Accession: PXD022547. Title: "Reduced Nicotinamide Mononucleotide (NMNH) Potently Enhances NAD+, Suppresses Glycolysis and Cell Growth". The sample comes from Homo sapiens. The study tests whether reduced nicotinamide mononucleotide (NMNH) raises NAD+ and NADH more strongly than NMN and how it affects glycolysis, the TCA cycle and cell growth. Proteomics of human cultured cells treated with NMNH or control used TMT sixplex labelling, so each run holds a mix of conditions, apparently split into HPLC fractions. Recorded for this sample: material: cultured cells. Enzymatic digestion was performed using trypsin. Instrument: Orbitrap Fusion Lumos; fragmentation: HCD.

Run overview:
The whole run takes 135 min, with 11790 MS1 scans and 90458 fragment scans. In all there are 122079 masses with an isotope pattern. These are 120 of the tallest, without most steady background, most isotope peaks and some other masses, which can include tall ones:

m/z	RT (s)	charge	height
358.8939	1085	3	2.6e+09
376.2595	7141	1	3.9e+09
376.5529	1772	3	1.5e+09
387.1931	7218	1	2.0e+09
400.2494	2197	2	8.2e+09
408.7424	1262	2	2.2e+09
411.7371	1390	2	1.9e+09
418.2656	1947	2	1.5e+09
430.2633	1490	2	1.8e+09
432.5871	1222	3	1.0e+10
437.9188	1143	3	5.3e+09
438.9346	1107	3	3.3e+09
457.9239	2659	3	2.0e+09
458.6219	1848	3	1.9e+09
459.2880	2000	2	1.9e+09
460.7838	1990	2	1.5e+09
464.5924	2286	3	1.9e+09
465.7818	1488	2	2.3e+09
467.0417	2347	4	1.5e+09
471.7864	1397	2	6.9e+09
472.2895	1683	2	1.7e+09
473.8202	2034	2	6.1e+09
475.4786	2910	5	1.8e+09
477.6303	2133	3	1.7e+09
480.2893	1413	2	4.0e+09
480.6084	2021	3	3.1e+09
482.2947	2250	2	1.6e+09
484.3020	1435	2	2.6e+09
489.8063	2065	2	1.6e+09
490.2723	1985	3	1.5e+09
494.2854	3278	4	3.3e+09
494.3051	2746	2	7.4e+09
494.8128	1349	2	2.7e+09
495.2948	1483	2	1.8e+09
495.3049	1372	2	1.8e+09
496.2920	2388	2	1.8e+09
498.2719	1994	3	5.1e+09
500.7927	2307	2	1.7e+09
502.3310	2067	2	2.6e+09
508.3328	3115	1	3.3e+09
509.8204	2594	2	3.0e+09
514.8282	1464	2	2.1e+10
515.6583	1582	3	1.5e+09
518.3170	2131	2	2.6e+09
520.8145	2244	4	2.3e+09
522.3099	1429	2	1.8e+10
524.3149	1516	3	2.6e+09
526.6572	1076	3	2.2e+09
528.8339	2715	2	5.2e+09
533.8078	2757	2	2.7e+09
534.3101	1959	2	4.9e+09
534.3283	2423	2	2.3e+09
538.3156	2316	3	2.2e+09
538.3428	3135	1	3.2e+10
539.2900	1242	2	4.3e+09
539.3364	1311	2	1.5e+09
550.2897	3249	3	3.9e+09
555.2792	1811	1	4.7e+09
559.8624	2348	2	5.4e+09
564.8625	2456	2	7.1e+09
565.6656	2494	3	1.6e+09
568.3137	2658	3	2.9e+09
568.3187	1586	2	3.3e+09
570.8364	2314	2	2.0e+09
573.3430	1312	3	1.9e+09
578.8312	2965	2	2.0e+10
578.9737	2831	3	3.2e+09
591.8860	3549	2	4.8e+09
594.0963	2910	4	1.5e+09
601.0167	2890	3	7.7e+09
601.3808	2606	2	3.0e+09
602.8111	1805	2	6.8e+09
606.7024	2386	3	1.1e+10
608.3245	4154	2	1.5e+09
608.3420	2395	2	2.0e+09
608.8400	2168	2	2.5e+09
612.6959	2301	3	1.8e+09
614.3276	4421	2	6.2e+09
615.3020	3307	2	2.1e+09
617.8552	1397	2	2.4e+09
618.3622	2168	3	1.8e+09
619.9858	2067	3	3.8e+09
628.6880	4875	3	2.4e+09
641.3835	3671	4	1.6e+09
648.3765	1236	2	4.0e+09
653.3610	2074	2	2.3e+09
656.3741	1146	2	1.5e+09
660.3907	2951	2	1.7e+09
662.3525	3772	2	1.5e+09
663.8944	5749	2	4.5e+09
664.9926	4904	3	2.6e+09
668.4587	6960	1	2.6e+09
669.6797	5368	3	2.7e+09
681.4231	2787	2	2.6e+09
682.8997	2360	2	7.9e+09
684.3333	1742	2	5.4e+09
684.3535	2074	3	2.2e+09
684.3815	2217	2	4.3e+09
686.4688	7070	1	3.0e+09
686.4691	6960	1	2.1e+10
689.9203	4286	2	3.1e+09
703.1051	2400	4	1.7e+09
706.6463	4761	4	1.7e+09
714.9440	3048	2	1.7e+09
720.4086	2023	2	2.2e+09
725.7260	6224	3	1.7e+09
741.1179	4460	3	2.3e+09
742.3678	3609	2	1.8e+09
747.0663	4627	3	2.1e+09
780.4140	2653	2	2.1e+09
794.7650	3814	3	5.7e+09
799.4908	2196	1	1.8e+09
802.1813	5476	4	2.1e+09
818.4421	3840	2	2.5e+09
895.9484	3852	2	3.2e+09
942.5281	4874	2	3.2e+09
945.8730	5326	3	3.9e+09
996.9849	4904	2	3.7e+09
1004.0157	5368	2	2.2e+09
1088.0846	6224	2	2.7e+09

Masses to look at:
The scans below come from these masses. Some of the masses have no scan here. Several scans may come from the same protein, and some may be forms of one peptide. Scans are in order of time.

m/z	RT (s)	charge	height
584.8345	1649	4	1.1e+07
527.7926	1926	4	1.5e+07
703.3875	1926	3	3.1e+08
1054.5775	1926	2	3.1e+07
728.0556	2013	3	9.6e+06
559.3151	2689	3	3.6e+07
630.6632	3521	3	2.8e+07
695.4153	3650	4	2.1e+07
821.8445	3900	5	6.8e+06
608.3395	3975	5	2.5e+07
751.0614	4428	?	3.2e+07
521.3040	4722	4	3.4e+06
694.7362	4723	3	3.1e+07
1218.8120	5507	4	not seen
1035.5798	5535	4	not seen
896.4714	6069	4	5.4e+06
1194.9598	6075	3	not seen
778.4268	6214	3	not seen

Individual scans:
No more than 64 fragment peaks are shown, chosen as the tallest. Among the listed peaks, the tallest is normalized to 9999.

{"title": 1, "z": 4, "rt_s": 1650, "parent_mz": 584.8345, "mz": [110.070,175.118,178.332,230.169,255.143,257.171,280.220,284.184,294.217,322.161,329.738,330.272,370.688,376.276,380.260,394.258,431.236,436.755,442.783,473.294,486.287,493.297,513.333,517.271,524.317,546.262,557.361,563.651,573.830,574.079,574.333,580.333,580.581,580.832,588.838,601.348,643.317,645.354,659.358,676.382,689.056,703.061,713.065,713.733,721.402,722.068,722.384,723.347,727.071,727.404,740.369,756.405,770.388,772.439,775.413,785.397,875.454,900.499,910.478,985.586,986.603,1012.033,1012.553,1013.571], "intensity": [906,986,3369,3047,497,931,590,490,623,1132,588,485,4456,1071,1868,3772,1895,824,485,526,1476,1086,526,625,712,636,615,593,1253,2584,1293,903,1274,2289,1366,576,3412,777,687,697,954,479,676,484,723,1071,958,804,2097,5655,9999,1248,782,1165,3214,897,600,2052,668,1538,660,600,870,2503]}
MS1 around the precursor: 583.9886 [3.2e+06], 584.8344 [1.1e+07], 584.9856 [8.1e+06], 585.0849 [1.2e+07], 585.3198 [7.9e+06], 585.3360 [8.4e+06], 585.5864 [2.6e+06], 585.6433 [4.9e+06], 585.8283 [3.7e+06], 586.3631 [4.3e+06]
Top candidate: (+229.16)-K(+229.16)AEPYETSQGK(+229.16)GTPR
Match confidence: 99%
Alternative assignments: none found
Annotation: 175.12: y1+; 230.17: intact tag; 255.14: y2-NH3+; 294.22: b1++; 329.74: b2++; 394.26: b3++; 442.78: b4++; 517.27: y12+++; 524.32: b5++; 580.33: precursor-H2O++++; 580.58: precursor-NH3++++; 580.83: y9++; 588.84: b6++; 645.35: y10++; 689.06: b13+++; 721.40: b14+++; 775.41: b10++; 875.45: y14++

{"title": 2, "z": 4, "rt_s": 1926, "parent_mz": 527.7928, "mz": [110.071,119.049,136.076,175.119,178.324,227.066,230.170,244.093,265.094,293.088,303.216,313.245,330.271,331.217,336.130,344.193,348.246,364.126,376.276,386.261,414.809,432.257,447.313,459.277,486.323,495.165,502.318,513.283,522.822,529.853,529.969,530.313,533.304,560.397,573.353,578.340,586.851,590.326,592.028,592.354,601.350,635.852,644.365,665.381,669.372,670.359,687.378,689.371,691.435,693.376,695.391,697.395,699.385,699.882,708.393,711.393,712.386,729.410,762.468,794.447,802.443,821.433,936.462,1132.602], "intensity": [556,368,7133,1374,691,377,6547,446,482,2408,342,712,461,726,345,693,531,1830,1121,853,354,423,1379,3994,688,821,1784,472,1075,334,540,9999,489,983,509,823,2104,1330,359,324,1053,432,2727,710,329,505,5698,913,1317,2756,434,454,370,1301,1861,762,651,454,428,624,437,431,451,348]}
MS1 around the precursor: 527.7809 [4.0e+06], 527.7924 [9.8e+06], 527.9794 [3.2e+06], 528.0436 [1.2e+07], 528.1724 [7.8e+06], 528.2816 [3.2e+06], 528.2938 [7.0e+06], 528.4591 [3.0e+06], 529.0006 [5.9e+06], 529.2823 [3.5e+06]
Top candidate: (+229.16)-TQAYQDQK(+229.16)PGTSGLR
Match confidence: 99%
Alternative assignments: none found
Annotation: 136.08: imm. Y; 175.12: y1+; 230.17: intact tag; 244.09: internal QD; 331.22: b1+; 344.19: y7++; 432.26: y4+; 459.28: b2+; 486.32: internal QK(+229.16); 502.32: a3+; 513.28: b3-NH3+; 522.82: y8++; 530.31: b3+; 533.30: y5+; 578.34: y9-NH3++; 586.85: y9++; 590.33: y6+; 601.35: internal DQK(+229.16); 635.85: y10-NH3++; 644.37: y10++; 665.38: a4+; 669.37: y7-H2O+; 687.38: y7+; 693.38: b4+; 699.39: y11-H2O++; 699.88: y11-NH3++; 708.39: y11++; 711.39: b8++; 729.41: internal QDQK(+229.16); 821.43: b5+; 936.46: b6+

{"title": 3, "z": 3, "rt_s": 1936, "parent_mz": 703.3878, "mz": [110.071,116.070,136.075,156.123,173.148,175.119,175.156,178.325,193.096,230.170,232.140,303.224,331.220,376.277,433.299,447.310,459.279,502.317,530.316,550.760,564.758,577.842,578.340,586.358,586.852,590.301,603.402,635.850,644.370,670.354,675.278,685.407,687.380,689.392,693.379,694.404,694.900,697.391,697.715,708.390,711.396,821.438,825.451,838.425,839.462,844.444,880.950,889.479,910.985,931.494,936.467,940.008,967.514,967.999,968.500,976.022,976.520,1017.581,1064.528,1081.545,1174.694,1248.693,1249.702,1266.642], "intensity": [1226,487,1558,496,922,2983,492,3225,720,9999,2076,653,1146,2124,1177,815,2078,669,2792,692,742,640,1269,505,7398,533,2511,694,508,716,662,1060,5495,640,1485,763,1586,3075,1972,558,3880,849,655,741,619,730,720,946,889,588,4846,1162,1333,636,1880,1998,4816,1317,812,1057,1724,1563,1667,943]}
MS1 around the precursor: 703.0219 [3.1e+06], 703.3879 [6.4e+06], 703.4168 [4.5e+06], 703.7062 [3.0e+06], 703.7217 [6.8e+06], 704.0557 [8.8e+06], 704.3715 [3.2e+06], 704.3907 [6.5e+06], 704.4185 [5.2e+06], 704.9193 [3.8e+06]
The same neutral mass as scan 2, in a different charge state and at about the same time. Shared peaks include that scan's b5+, b6+, b8++, y1+, y7+, y9++, y10++ and y11++.
Top candidate: (+229.16)-TQAYQDQK(+229.16)PGTSGLR
Match confidence: 99%
Alternative assignments: none found
Annotation: 136.08: imm. Y; 175.12: y1+; 230.17: intact tag; 303.22: a1+; 331.22: b1+; 459.28: b2+; 502.32: a3+; 530.32: b3+; 577.84: y9-H2O++; 578.34: y9-NH3++; 586.85: y9++; 635.85: y10-NH3++; 644.37: y10++; 670.35: y7-NH3+; 687.38: y7+; 693.38: b4+; 697.39: precursor-H2O+++; 697.72: precursor-NH3+++; 708.39: y11++; 711.40: b8++; 821.44: b5+; 825.45: y13++; 889.48: y14++; 910.99: b13++; 936.47: b6+; 967.51: b14++; 1064.53: b7+

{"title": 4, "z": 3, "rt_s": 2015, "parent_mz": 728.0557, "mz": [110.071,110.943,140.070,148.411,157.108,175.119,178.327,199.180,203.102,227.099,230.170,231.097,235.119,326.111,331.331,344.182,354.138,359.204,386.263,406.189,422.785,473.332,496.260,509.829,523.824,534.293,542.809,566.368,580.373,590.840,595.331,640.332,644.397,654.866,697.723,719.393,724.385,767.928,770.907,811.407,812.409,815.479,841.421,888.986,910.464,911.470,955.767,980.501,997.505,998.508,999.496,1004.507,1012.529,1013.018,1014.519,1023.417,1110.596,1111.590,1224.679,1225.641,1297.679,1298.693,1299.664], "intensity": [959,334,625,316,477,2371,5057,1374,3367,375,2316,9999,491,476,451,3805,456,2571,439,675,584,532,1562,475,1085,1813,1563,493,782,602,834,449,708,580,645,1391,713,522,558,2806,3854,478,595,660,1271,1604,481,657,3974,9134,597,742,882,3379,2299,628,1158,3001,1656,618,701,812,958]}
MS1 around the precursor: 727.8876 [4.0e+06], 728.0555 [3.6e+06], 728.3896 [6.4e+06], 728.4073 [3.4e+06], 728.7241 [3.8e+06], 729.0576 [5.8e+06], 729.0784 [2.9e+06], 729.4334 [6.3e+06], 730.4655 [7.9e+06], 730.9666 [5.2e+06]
Top candidate: (+229.16)-KK(+229.16)EAMIQC(+57.02)SLEAC(+57.02)R
Match confidence: 50%
Alternative assignments: K(+229.16)K(+229.16)EAMIQC(+57.02)SLEAC(+57.02)R - 10%
The fragments leave the site open.
Annotation (top candidate): 157.11: y1-H2O+; 175.12: y1+; 230.17: intact tag; 406.19: y3+; 422.79: b3++; 523.82: b5++; 580.37: b6++; 644.40: b7++; 767.93: b9++; 888.99: b11++; 1004.51: b13++; 1023.42: y8+

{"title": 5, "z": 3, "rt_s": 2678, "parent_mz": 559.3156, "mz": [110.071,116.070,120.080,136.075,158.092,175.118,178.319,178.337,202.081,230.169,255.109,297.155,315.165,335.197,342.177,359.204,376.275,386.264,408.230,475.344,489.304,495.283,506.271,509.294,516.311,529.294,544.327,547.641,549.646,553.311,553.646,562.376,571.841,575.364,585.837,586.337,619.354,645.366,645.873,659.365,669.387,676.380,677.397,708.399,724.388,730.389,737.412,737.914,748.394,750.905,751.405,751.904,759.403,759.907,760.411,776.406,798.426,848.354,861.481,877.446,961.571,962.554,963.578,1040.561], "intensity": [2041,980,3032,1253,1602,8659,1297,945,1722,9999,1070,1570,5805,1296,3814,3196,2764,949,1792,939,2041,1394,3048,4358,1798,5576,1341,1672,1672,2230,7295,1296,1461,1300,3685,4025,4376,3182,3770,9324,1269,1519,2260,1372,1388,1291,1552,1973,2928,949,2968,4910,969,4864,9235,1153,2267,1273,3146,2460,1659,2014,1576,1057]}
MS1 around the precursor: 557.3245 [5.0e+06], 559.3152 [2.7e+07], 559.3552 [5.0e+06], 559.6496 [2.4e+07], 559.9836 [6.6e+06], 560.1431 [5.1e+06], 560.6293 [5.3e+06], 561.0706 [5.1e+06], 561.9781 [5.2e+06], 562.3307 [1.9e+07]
Top candidate: (+42.01)-SGK(+229.16)DRIEIFPSR
Match confidence: 99%
Alternative assignments: none found
Annotation: 120.08: imm. F; 158.09: y1-NH3+; 175.12: y1+; 230.17: intact tag; 342.18: y3-NH3+; 359.20: y3+; 408.23: b5++; 506.27: y4+; 509.29: y8++; 529.29: b7++; 544.33: b3+; 553.31: precursor-H2O+++; 553.65: precursor-NH3+++; 585.84: b8++; 586.34: b8++ M+1; 619.35: y5+; 730.39: y6-H2O+; 748.39: y6+; 751.41: b11++; 751.90: b11++ M+1; 798.43: b5-NH3+; 861.48: y7+; 1040.56: b7-NH3+

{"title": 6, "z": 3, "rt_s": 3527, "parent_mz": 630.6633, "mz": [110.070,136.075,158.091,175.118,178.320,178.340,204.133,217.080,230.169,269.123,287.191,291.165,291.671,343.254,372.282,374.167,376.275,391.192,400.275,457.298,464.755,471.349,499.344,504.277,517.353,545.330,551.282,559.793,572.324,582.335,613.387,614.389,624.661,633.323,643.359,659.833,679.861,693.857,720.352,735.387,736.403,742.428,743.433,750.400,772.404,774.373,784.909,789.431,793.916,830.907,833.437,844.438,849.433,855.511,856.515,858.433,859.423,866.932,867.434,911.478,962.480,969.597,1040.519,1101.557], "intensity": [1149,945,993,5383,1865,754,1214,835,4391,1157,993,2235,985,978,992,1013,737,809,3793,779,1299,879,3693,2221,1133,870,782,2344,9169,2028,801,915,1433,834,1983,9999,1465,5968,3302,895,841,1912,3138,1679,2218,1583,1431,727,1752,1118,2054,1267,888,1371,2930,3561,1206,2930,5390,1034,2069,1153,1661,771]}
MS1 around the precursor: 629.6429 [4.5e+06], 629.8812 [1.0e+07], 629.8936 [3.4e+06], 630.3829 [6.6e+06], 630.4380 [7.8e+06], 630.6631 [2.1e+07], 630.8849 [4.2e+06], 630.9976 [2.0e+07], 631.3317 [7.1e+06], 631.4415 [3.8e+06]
Top candidate: (+229.16)-LNDAERELSEISER
Match confidence: 99%
Alternative assignments: none found
Annotation: 158.09: y1-NH3+; 175.12: y1+; 217.08: internal SE; 230.17: intact tag; 343.25: b1+; 374.17: y3-NH3+; 391.19: y3+; 457.30: b2+; 464.76: b6++; 504.28: y4+; 551.28: y9-NH3++; 559.79: y9++; 572.32: b3+; 624.66: precursor-H2O+++; 633.32: y5+; 643.36: b4+; 659.83: y11++; 693.86: b10++; 720.35: y6+; 750.40: b11++; 772.40: b5+; 774.37: y13++; 784.91: b12-H2O++; 793.92: b12++; 833.44: y7+; 849.43: b13-H2O++; 858.43: b13++; 911.48: b6-NH3+; 962.48: y8+; 1040.52: b7-NH3+; 1101.56: y9-NH3+

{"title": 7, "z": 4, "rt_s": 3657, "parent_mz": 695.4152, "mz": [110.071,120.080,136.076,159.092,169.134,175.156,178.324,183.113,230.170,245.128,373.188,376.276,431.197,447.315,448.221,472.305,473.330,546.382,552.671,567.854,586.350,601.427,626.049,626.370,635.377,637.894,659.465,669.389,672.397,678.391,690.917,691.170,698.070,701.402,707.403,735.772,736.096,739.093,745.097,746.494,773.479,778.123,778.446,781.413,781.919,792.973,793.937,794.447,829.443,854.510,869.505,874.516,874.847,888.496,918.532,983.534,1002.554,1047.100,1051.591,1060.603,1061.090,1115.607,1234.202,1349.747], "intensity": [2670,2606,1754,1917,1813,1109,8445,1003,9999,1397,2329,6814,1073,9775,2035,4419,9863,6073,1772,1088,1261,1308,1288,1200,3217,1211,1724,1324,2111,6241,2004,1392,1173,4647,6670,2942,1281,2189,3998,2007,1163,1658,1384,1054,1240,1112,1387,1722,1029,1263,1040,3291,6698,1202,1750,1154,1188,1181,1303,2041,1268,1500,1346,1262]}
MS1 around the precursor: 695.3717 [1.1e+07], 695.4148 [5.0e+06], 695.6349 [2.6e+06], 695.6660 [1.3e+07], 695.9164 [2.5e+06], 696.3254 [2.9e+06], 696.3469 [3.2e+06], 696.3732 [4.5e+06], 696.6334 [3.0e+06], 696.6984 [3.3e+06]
Top candidate: (+229.16)-AGK(+229.16)IDEK(+229.16)PETFESLVAK(+229.16)
Match confidence: 99%
Alternative assignments: none found
Annotation: 120.08: imm. F; 230.17: intact tag; 376.28: y1+; 447.32: y2+; 472.31: b5++; 546.38: y3+; 552.67: b9+++; 586.35: b10+++; 635.38: b11+++; 659.47: y4+; 678.39: b12+++; 690.92: precursor-H2O++++; 691.17: precursor-NH3++++; 707.40: b13+++; 745.10: b14+++; 746.49: y5+; 778.12: b15+++; 918.53: y12++; 1051.59: b13-H2O++; 1060.60: b13++; 1349.75: y10+

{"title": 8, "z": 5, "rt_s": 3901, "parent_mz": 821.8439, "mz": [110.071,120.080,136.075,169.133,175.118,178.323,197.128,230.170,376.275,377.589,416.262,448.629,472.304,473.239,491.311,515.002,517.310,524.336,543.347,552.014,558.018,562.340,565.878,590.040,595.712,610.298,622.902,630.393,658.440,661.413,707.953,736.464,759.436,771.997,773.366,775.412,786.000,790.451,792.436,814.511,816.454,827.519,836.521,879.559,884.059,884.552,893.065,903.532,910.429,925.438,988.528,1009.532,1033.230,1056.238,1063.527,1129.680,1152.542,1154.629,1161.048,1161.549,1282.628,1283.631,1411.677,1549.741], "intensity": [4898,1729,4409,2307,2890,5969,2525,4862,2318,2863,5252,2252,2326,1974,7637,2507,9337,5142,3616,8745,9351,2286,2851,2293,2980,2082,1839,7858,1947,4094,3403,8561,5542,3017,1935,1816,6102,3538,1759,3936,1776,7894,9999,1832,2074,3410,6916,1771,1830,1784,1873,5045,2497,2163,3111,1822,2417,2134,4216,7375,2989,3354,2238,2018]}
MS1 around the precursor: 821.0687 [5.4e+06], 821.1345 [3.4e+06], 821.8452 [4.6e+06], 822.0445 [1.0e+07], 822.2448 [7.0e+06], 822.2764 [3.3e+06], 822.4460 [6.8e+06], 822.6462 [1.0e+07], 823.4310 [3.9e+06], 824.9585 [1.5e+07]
Top candidate: (+229.16)-AK(+229.16)K(+229.16)DNVAGVTLPVFEHYHEGTDSYELTGLAR
Match confidence: 99%
Alternative assignments: none found
Annotation: 110.07: imm. H; 120.08: imm. F; 136.08: imm. Y; 169.13: internal PV-CO; 175.12: y1+; 197.13: internal PV; 230.17: intact tag; 377.59: b4+++; 416.26: y4+; 448.63: b6+++; 472.30: b7+++; 473.24: internal PVFE; 491.31: b8+++; 517.31: y5+; 524.34: b9+++; 558.02: b10+++; 565.88: b4++; 595.71: b11+++; 610.30: internal PVFEH; 622.90: b5++; 630.39: y6+; 707.95: b7++; 736.46: b8++; 759.44: y7+; 773.37: internal PVFEHY; 786.00: b9++; 827.52: b10-H2O++; 836.52: b10++; 884.06: b11-H2O++; 884.55: b11-NH3++; 893.07: b11++; 1009.53: y9+; 1152.54: y20-NH3++; 1161.05: y20++; 1161.55: y20++ M+1; 1282.63: y12+; 1283.63: y12+ M+1; 1411.68: y13+

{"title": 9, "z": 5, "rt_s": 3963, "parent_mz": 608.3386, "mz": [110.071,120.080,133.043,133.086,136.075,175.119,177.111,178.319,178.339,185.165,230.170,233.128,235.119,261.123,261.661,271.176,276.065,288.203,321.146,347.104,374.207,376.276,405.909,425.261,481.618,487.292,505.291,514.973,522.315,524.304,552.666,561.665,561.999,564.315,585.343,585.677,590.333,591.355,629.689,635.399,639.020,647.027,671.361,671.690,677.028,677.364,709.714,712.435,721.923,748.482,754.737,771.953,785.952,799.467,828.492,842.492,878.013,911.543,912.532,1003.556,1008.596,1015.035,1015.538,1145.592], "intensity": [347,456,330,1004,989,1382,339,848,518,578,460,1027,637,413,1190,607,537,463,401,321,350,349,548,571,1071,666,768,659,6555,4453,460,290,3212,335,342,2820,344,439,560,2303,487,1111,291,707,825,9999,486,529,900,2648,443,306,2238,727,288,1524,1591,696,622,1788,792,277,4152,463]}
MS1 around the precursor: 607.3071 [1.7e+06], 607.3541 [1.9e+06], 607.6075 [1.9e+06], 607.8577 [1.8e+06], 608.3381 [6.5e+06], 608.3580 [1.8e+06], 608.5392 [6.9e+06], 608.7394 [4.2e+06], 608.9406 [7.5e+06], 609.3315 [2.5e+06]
Top candidate: (+229.16)-K(+229.16)EDRIDVQQLAC(+57.02)DPYLLPHIR
Match confidence: 99%
Alternative assignments: none found
Annotation: 110.07: imm. H; 133.04: imm. C(cam); 136.08: imm. Y; 175.12: y1+; 230.17: intact tag; 233.13: internal PY-CO; 235.12: internal PH; 261.12: internal PY; 261.66: y4++; 271.18: y2-NH3+; 276.07: internal C(+57.02)D; 288.20: y2+; 347.10: internal AC(+57.02)D; 374.21: internal PYL; 405.91: b6+++; 425.26: y3+; 481.62: b8+++; 487.29: internal PYLL; 505.29: y4-NH3+; 522.32: y4+; 524.30: b9+++; 562.00: b10+++; 585.68: b11+++; 635.40: y5+; 639.02: b12+++; 677.36: b13+++; 709.71: b14+++; 721.92: b8++; 748.48: y6+; 785.95: b9++; 842.49: b10++; 878.01: b11++; 911.54: y7+; 1008.60: y8+; 1015.54: b13++; 1145.59: b15++

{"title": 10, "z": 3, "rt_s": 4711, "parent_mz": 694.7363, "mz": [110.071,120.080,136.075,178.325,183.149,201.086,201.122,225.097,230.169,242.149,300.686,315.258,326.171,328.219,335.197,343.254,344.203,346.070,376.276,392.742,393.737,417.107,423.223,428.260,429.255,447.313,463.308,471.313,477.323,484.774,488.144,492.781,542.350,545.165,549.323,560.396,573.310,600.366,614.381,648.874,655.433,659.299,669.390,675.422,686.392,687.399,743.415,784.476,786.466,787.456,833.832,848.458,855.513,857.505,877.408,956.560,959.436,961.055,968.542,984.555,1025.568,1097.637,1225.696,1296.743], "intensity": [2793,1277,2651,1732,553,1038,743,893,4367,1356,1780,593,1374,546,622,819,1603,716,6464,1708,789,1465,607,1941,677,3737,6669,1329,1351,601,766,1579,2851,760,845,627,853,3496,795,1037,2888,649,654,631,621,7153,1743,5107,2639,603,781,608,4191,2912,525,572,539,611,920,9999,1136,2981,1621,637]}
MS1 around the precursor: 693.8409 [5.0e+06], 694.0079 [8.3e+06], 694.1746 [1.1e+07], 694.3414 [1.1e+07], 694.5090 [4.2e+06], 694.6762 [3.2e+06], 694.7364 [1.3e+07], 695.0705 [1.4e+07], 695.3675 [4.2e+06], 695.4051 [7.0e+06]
Top candidate: (+229.16)-IQALEAELQAVSHSK(+229.16)
Match confidence: 99%
Alternative assignments: none found
Annotation: 110.07: imm. H; 201.09: internal EA; 225.10: internal SH; 230.17: intact tag; 242.15: internal LQ; 300.69: y3++; 315.26: a1+; 335.20: y4-H2O++; 343.25: b1+; 344.20: y4++; 376.28: y1+; 393.74: y5++; 429.26: y6++; 463.31: y2+; 471.31: b2+; 484.77: y7-NH3++; 542.35: b3+; 600.37: y3+; 655.43: b4+; 669.39: y4-H2O+; 687.40: y4+; 784.48: b5+; 786.47: y5+; 855.51: b6+; 857.51: y6+; 956.56: a7+; 968.54: y7-NH3+; 984.56: b7+; 1097.64: b8+; 1225.70: b9+; 1296.74: b10+
Probable co-eluting peptide: (+229.16)-EVDIGIPDATGRLEILQIHTK(+229.16), charge 4, m/z 694.90; its peaks: 477.32: y2+; 573.31: b3+; 614.38: y3+; 686.39: b4+; 743.42: b5+

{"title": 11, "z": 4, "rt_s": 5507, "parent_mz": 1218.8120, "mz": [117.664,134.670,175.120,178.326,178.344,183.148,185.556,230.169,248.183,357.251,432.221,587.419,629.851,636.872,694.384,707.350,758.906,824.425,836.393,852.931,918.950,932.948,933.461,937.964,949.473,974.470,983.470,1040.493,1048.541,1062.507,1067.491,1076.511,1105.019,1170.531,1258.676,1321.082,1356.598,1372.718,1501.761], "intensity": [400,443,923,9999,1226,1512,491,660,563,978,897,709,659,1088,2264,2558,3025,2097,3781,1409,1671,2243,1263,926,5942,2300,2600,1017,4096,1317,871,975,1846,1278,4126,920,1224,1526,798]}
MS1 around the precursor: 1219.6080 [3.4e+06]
Top candidate: (+229.16)-K(+229.16)INAGSQDDEMGC(+57.02)TWGMGEDAVEDDAEENPIVLEFQQER picked at isotope +1
Match confidence: 99%
Alternative assignments: none found
Annotation: 175.12: y1+; 230.17: intact tag; 432.22: y3+; 587.42: b1+; 629.85: y10++; 636.87: b8++; 694.38: b9++; 707.35: y5+; 758.91: b10++; 824.43: b11++; 836.39: y6+; 852.93: b12++; 932.95: b13++; 949.47: y7+; 974.47: b14-H2O++; 983.47: b14++; 1048.54: y8+; 1067.49: b15-H2O++; 1076.51: b15++; 1105.02: b16++; 1170.53: b17++; 1258.68: y10+; 1321.08: b20++; 1356.60: b21++; 1372.72: y11+; 1501.76: y12+

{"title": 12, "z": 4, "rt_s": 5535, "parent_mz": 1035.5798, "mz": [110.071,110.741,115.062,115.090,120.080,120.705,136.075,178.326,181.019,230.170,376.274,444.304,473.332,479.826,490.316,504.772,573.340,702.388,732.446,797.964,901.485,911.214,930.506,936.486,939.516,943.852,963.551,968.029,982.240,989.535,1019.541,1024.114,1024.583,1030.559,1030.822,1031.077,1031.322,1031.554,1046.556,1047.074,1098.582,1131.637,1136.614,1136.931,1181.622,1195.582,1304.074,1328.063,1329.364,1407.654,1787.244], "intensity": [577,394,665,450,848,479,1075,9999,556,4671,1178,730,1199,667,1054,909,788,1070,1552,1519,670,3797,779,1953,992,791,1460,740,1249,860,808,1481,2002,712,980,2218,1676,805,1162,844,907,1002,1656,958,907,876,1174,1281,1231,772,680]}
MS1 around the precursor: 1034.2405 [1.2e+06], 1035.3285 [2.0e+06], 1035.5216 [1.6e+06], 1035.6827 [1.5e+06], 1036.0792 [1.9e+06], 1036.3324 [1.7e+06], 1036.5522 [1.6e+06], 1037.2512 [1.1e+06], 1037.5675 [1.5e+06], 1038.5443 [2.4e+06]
Top candidate: (+229.16)-TIEEYAVC(+57.02)PDLK(+229.16)VDLGVLGK(+229.16)QQFDLENK(+229.16) picked at isotope +1
Match confidence: 90%
Alternative assignments: none found
Annotation: 120.08: imm. F; 136.08: imm. Y; 230.17: intact tag; 376.27: y1+; 444.30: b2+; 490.32: y2+; 573.34: b3+; 702.39: b4+; 732.45: y4+; 911.21: y18+++; 930.51: b12-H2O++; 936.49: b6+; 939.52: b12++; 963.55: b20+++; 1024.11: y14++; 1030.82: precursor-H2O++++; 1031.08: precursor-NH3++++; 1031.32: precursor-NH3++++ M+1; 1046.56: b14++; 1195.58: b8+; 1407.65: b10+

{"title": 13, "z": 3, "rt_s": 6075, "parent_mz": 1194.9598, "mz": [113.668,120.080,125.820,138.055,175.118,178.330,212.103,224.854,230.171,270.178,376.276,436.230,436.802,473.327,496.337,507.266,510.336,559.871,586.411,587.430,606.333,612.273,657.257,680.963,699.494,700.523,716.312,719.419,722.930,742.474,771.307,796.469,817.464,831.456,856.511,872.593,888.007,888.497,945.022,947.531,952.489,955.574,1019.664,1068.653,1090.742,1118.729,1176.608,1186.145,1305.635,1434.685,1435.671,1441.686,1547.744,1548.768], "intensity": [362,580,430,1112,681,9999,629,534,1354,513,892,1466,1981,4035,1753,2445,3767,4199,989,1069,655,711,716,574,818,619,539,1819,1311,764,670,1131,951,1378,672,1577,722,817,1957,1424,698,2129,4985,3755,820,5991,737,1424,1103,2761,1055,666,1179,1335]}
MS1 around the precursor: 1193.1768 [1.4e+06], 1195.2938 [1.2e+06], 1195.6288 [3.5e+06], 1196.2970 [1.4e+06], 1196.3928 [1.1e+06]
Top candidate: (+229.16)-K(+229.16)ITAFVPNDGC(+57.02)LNFIEENDEVLVAGFGR
Match confidence: 99%
Alternative assignments: none found
Annotation: 120.08: imm. F; 175.12: y1+; 212.10: internal PN; 230.17: intact tag; 436.23: y4+; 436.80: b4++; 507.27: y5+; 510.34: b5++; 559.87: b6++; 587.43: b1+; 606.33: y6+; 719.42: y7+; 722.93: b9++; 831.46: b11++; 872.59: b4+; 888.01: b12++; 945.02: b13++; 947.53: y9+; 952.49: y17-H2O++; 1019.66: b5+; 1090.74: a6+; 1118.73: b6+; 1176.61: y11+; 1305.64: y12+; 1434.69: y13+

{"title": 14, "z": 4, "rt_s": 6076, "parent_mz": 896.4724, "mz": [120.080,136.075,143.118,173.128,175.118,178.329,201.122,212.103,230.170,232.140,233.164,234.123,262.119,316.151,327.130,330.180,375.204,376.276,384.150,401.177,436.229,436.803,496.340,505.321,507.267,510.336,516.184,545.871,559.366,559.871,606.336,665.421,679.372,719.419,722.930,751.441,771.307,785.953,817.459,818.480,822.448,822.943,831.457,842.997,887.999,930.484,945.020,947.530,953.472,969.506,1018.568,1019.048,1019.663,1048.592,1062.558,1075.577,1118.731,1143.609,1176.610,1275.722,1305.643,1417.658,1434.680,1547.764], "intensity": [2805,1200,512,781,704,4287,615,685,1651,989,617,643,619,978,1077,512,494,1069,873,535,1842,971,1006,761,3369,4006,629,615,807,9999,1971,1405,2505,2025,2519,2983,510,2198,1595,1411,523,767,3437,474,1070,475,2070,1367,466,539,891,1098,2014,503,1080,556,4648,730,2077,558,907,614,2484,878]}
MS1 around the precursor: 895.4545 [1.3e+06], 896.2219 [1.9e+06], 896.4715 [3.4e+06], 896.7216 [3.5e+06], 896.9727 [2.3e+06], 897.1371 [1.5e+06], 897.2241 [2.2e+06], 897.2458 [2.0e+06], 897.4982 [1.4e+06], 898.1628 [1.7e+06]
Same neutral mass as scan 13, in a different charge state and at about the same time. The peaks in common include scan 13's y4+, y5+, y6+, y7+, y9+, y11+, y12+ and y13+.
Top candidate: (+229.16)-K(+229.16)ITAFVPNDGC(+57.02)LNFIEENDEVLVAGFGR
Match confidence: 99%
Alternative assignments: none found
Annotation: 120.08: imm. F; 175.12: y1+; 212.10: internal PN; 230.17: intact tag; 232.14: y2+; 234.12: internal NF-CO; 262.12: internal NF; 327.13: internal PND; 375.20: internal LNF; 384.15: internal PNDG; 436.23: y4+; 436.80: b4++; 507.27: y5+; 510.34: b5++; 559.87: b6++; 606.34: y6+; 665.42: b8++; 719.42: y7+; 722.93: b9++; 751.44: b10++; 818.48: y8+; 822.45: b11-H2O++; 822.94: b11-NH3++; 831.46: b11++; 888.00: b12++; 945.02: b13++; 947.53: y9+; 1019.66: b5+; 1062.56: y10+; 1118.73: b6+; 1176.61: y11+; 1305.64: y12+; 1417.66: y13-NH3+; 1434.68: y13+; 1547.76: y14+

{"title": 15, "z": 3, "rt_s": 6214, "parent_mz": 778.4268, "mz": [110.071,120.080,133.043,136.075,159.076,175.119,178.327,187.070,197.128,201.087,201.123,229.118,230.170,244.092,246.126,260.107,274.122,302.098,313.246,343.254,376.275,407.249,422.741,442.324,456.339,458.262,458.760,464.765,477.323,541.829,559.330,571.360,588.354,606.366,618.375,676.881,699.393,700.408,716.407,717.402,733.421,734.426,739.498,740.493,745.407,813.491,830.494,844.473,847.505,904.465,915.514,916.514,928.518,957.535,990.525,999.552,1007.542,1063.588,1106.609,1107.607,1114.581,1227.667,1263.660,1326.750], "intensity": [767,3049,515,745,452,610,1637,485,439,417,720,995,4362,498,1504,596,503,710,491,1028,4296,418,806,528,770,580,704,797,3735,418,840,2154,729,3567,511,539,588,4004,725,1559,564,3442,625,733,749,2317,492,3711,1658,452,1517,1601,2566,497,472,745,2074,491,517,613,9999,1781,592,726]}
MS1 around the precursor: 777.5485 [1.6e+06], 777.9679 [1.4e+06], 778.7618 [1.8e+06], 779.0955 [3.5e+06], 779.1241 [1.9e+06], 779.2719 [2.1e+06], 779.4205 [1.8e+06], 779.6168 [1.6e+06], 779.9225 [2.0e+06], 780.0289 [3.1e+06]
Top candidate: (+229.16)-ILDELDADIVC(+57.02)LQETK(+229.16)
Match confidence: 99%
Alternative assignments: none found
Annotation: 133.04: imm. C(cam); 159.08: internal DA-CO; 187.07: internal DA; 201.12: internal LD-CO; 229.12: internal LD; 230.17: intact tag; 246.13: internal C(+57.02)L-CO; 260.11: internal VC(+57.02); 274.12: internal C(+57.02)L; 302.10: internal DAD; 343.25: b1+; 376.28: y1+; 456.34: b2+; 477.32: y2+; 571.36: b3+; 588.35: y3-H2O+; 606.37: y3+; 700.41: b4+; 716.41: y4-H2O+; 717.40: y4-NH3+; 734.43: y4+; 813.49: b5+; 847.51: y5+; 928.52: b6+; 999.55: b7+; 1007.54: y6+; 1106.61: y7+; 1107.61: y7+ M+1; 1114.58: b8+; 1227.67: b9+

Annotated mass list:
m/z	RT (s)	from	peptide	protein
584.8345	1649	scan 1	(+229.16)-K(+229.16)AEPYETSQGK(+229.16)GTPR	TLK2 (or a close relative)
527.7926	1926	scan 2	(+229.16)-TQAYQDQK(+229.16)PGTSGLR	PGM1
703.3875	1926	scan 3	(+229.16)-TQAYQDQK(+229.16)PGTSGLR	PGM1
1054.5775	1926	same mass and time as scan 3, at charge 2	(+229.16)-TQAYQDQK(+229.16)PGTSGLR	PGM1
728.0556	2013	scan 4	(+229.16)-KK(+229.16)EAMIQC(+57.02)SLEAC(+57.02)R (uncertain)	SLC4A1AP, if the peptide is right
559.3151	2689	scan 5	(+42.01)-SGK(+229.16)DRIEIFPSR	ATP6V1D
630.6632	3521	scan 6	(+229.16)-LNDAERELSEISER	SLC4A1AP
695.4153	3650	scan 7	(+229.16)-AGK(+229.16)IDEK(+229.16)PETFESLVAK(+229.16)	SLC4A1AP
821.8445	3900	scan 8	(+229.16)-AK(+229.16)K(+229.16)DNVAGVTLPVFEHYHEGTDSYELTGLAR	ATP6V1D
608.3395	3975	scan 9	(+229.16)-K(+229.16)EDRIDVQQLAC(+57.02)DPYLLPHIR	TLK2 (or a close relative)
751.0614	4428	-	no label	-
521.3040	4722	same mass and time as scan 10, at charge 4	(+229.16)-IQALEAELQAVSHSK(+229.16)	GOLGA3
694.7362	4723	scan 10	(+229.16)-IQALEAELQAVSHSK(+229.16)	GOLGA3
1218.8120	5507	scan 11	(+229.16)-K(+229.16)INAGSQDDEMGC(+57.02)TWGMGEDAVEDDAEENPIVLEFQQER picked at isotope +1	SLC4A1AP
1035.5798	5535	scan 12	(+229.16)-TIEEYAVC(+57.02)PDLK(+229.16)VDLGVLGK(+229.16)QQFDLENK(+229.16) picked at isotope +1	PGM1
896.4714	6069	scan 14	(+229.16)-K(+229.16)ITAFVPNDGC(+57.02)LNFIEENDEVLVAGFGR	RPS23
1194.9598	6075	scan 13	(+229.16)-K(+229.16)ITAFVPNDGC(+57.02)LNFIEENDEVLVAGFGR	RPS23
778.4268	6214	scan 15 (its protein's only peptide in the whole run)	(+229.16)-ILDELDADIVC(+57.02)LQETK(+229.16)	APEX2 (rests on one peptide)

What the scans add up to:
- Scans 1 and 9: 2 peptides of Isoform 3 of Serine/threonine-protein kinase tousled-like 2 (TLK2, Q86UE8-3). These scans cover residues 66-80 and 672-692 of its 718 residues. Each could also come from a close relative.
- Scans 2, 3 and 12: 2 peptides of Phosphoglucomutase-1 (PGM1, P36871). These scans cover residues 9-23 and 153-180 of its 562 residues.
- Scans 5 and 8: 2 peptides of V-type proton ATPase subunit D (ATP6V1D, Q9Y5K8). These scans cover residues 2-13 and 96-126 of its 247 residues.
- Scans 6, 7 and 11: 3 peptides of Kanadaptin (SLC4A1AP, Q9BWU0). These scans cover residues 270-308 and 435-465 of its 742 residues. Scan 4 may belong here too.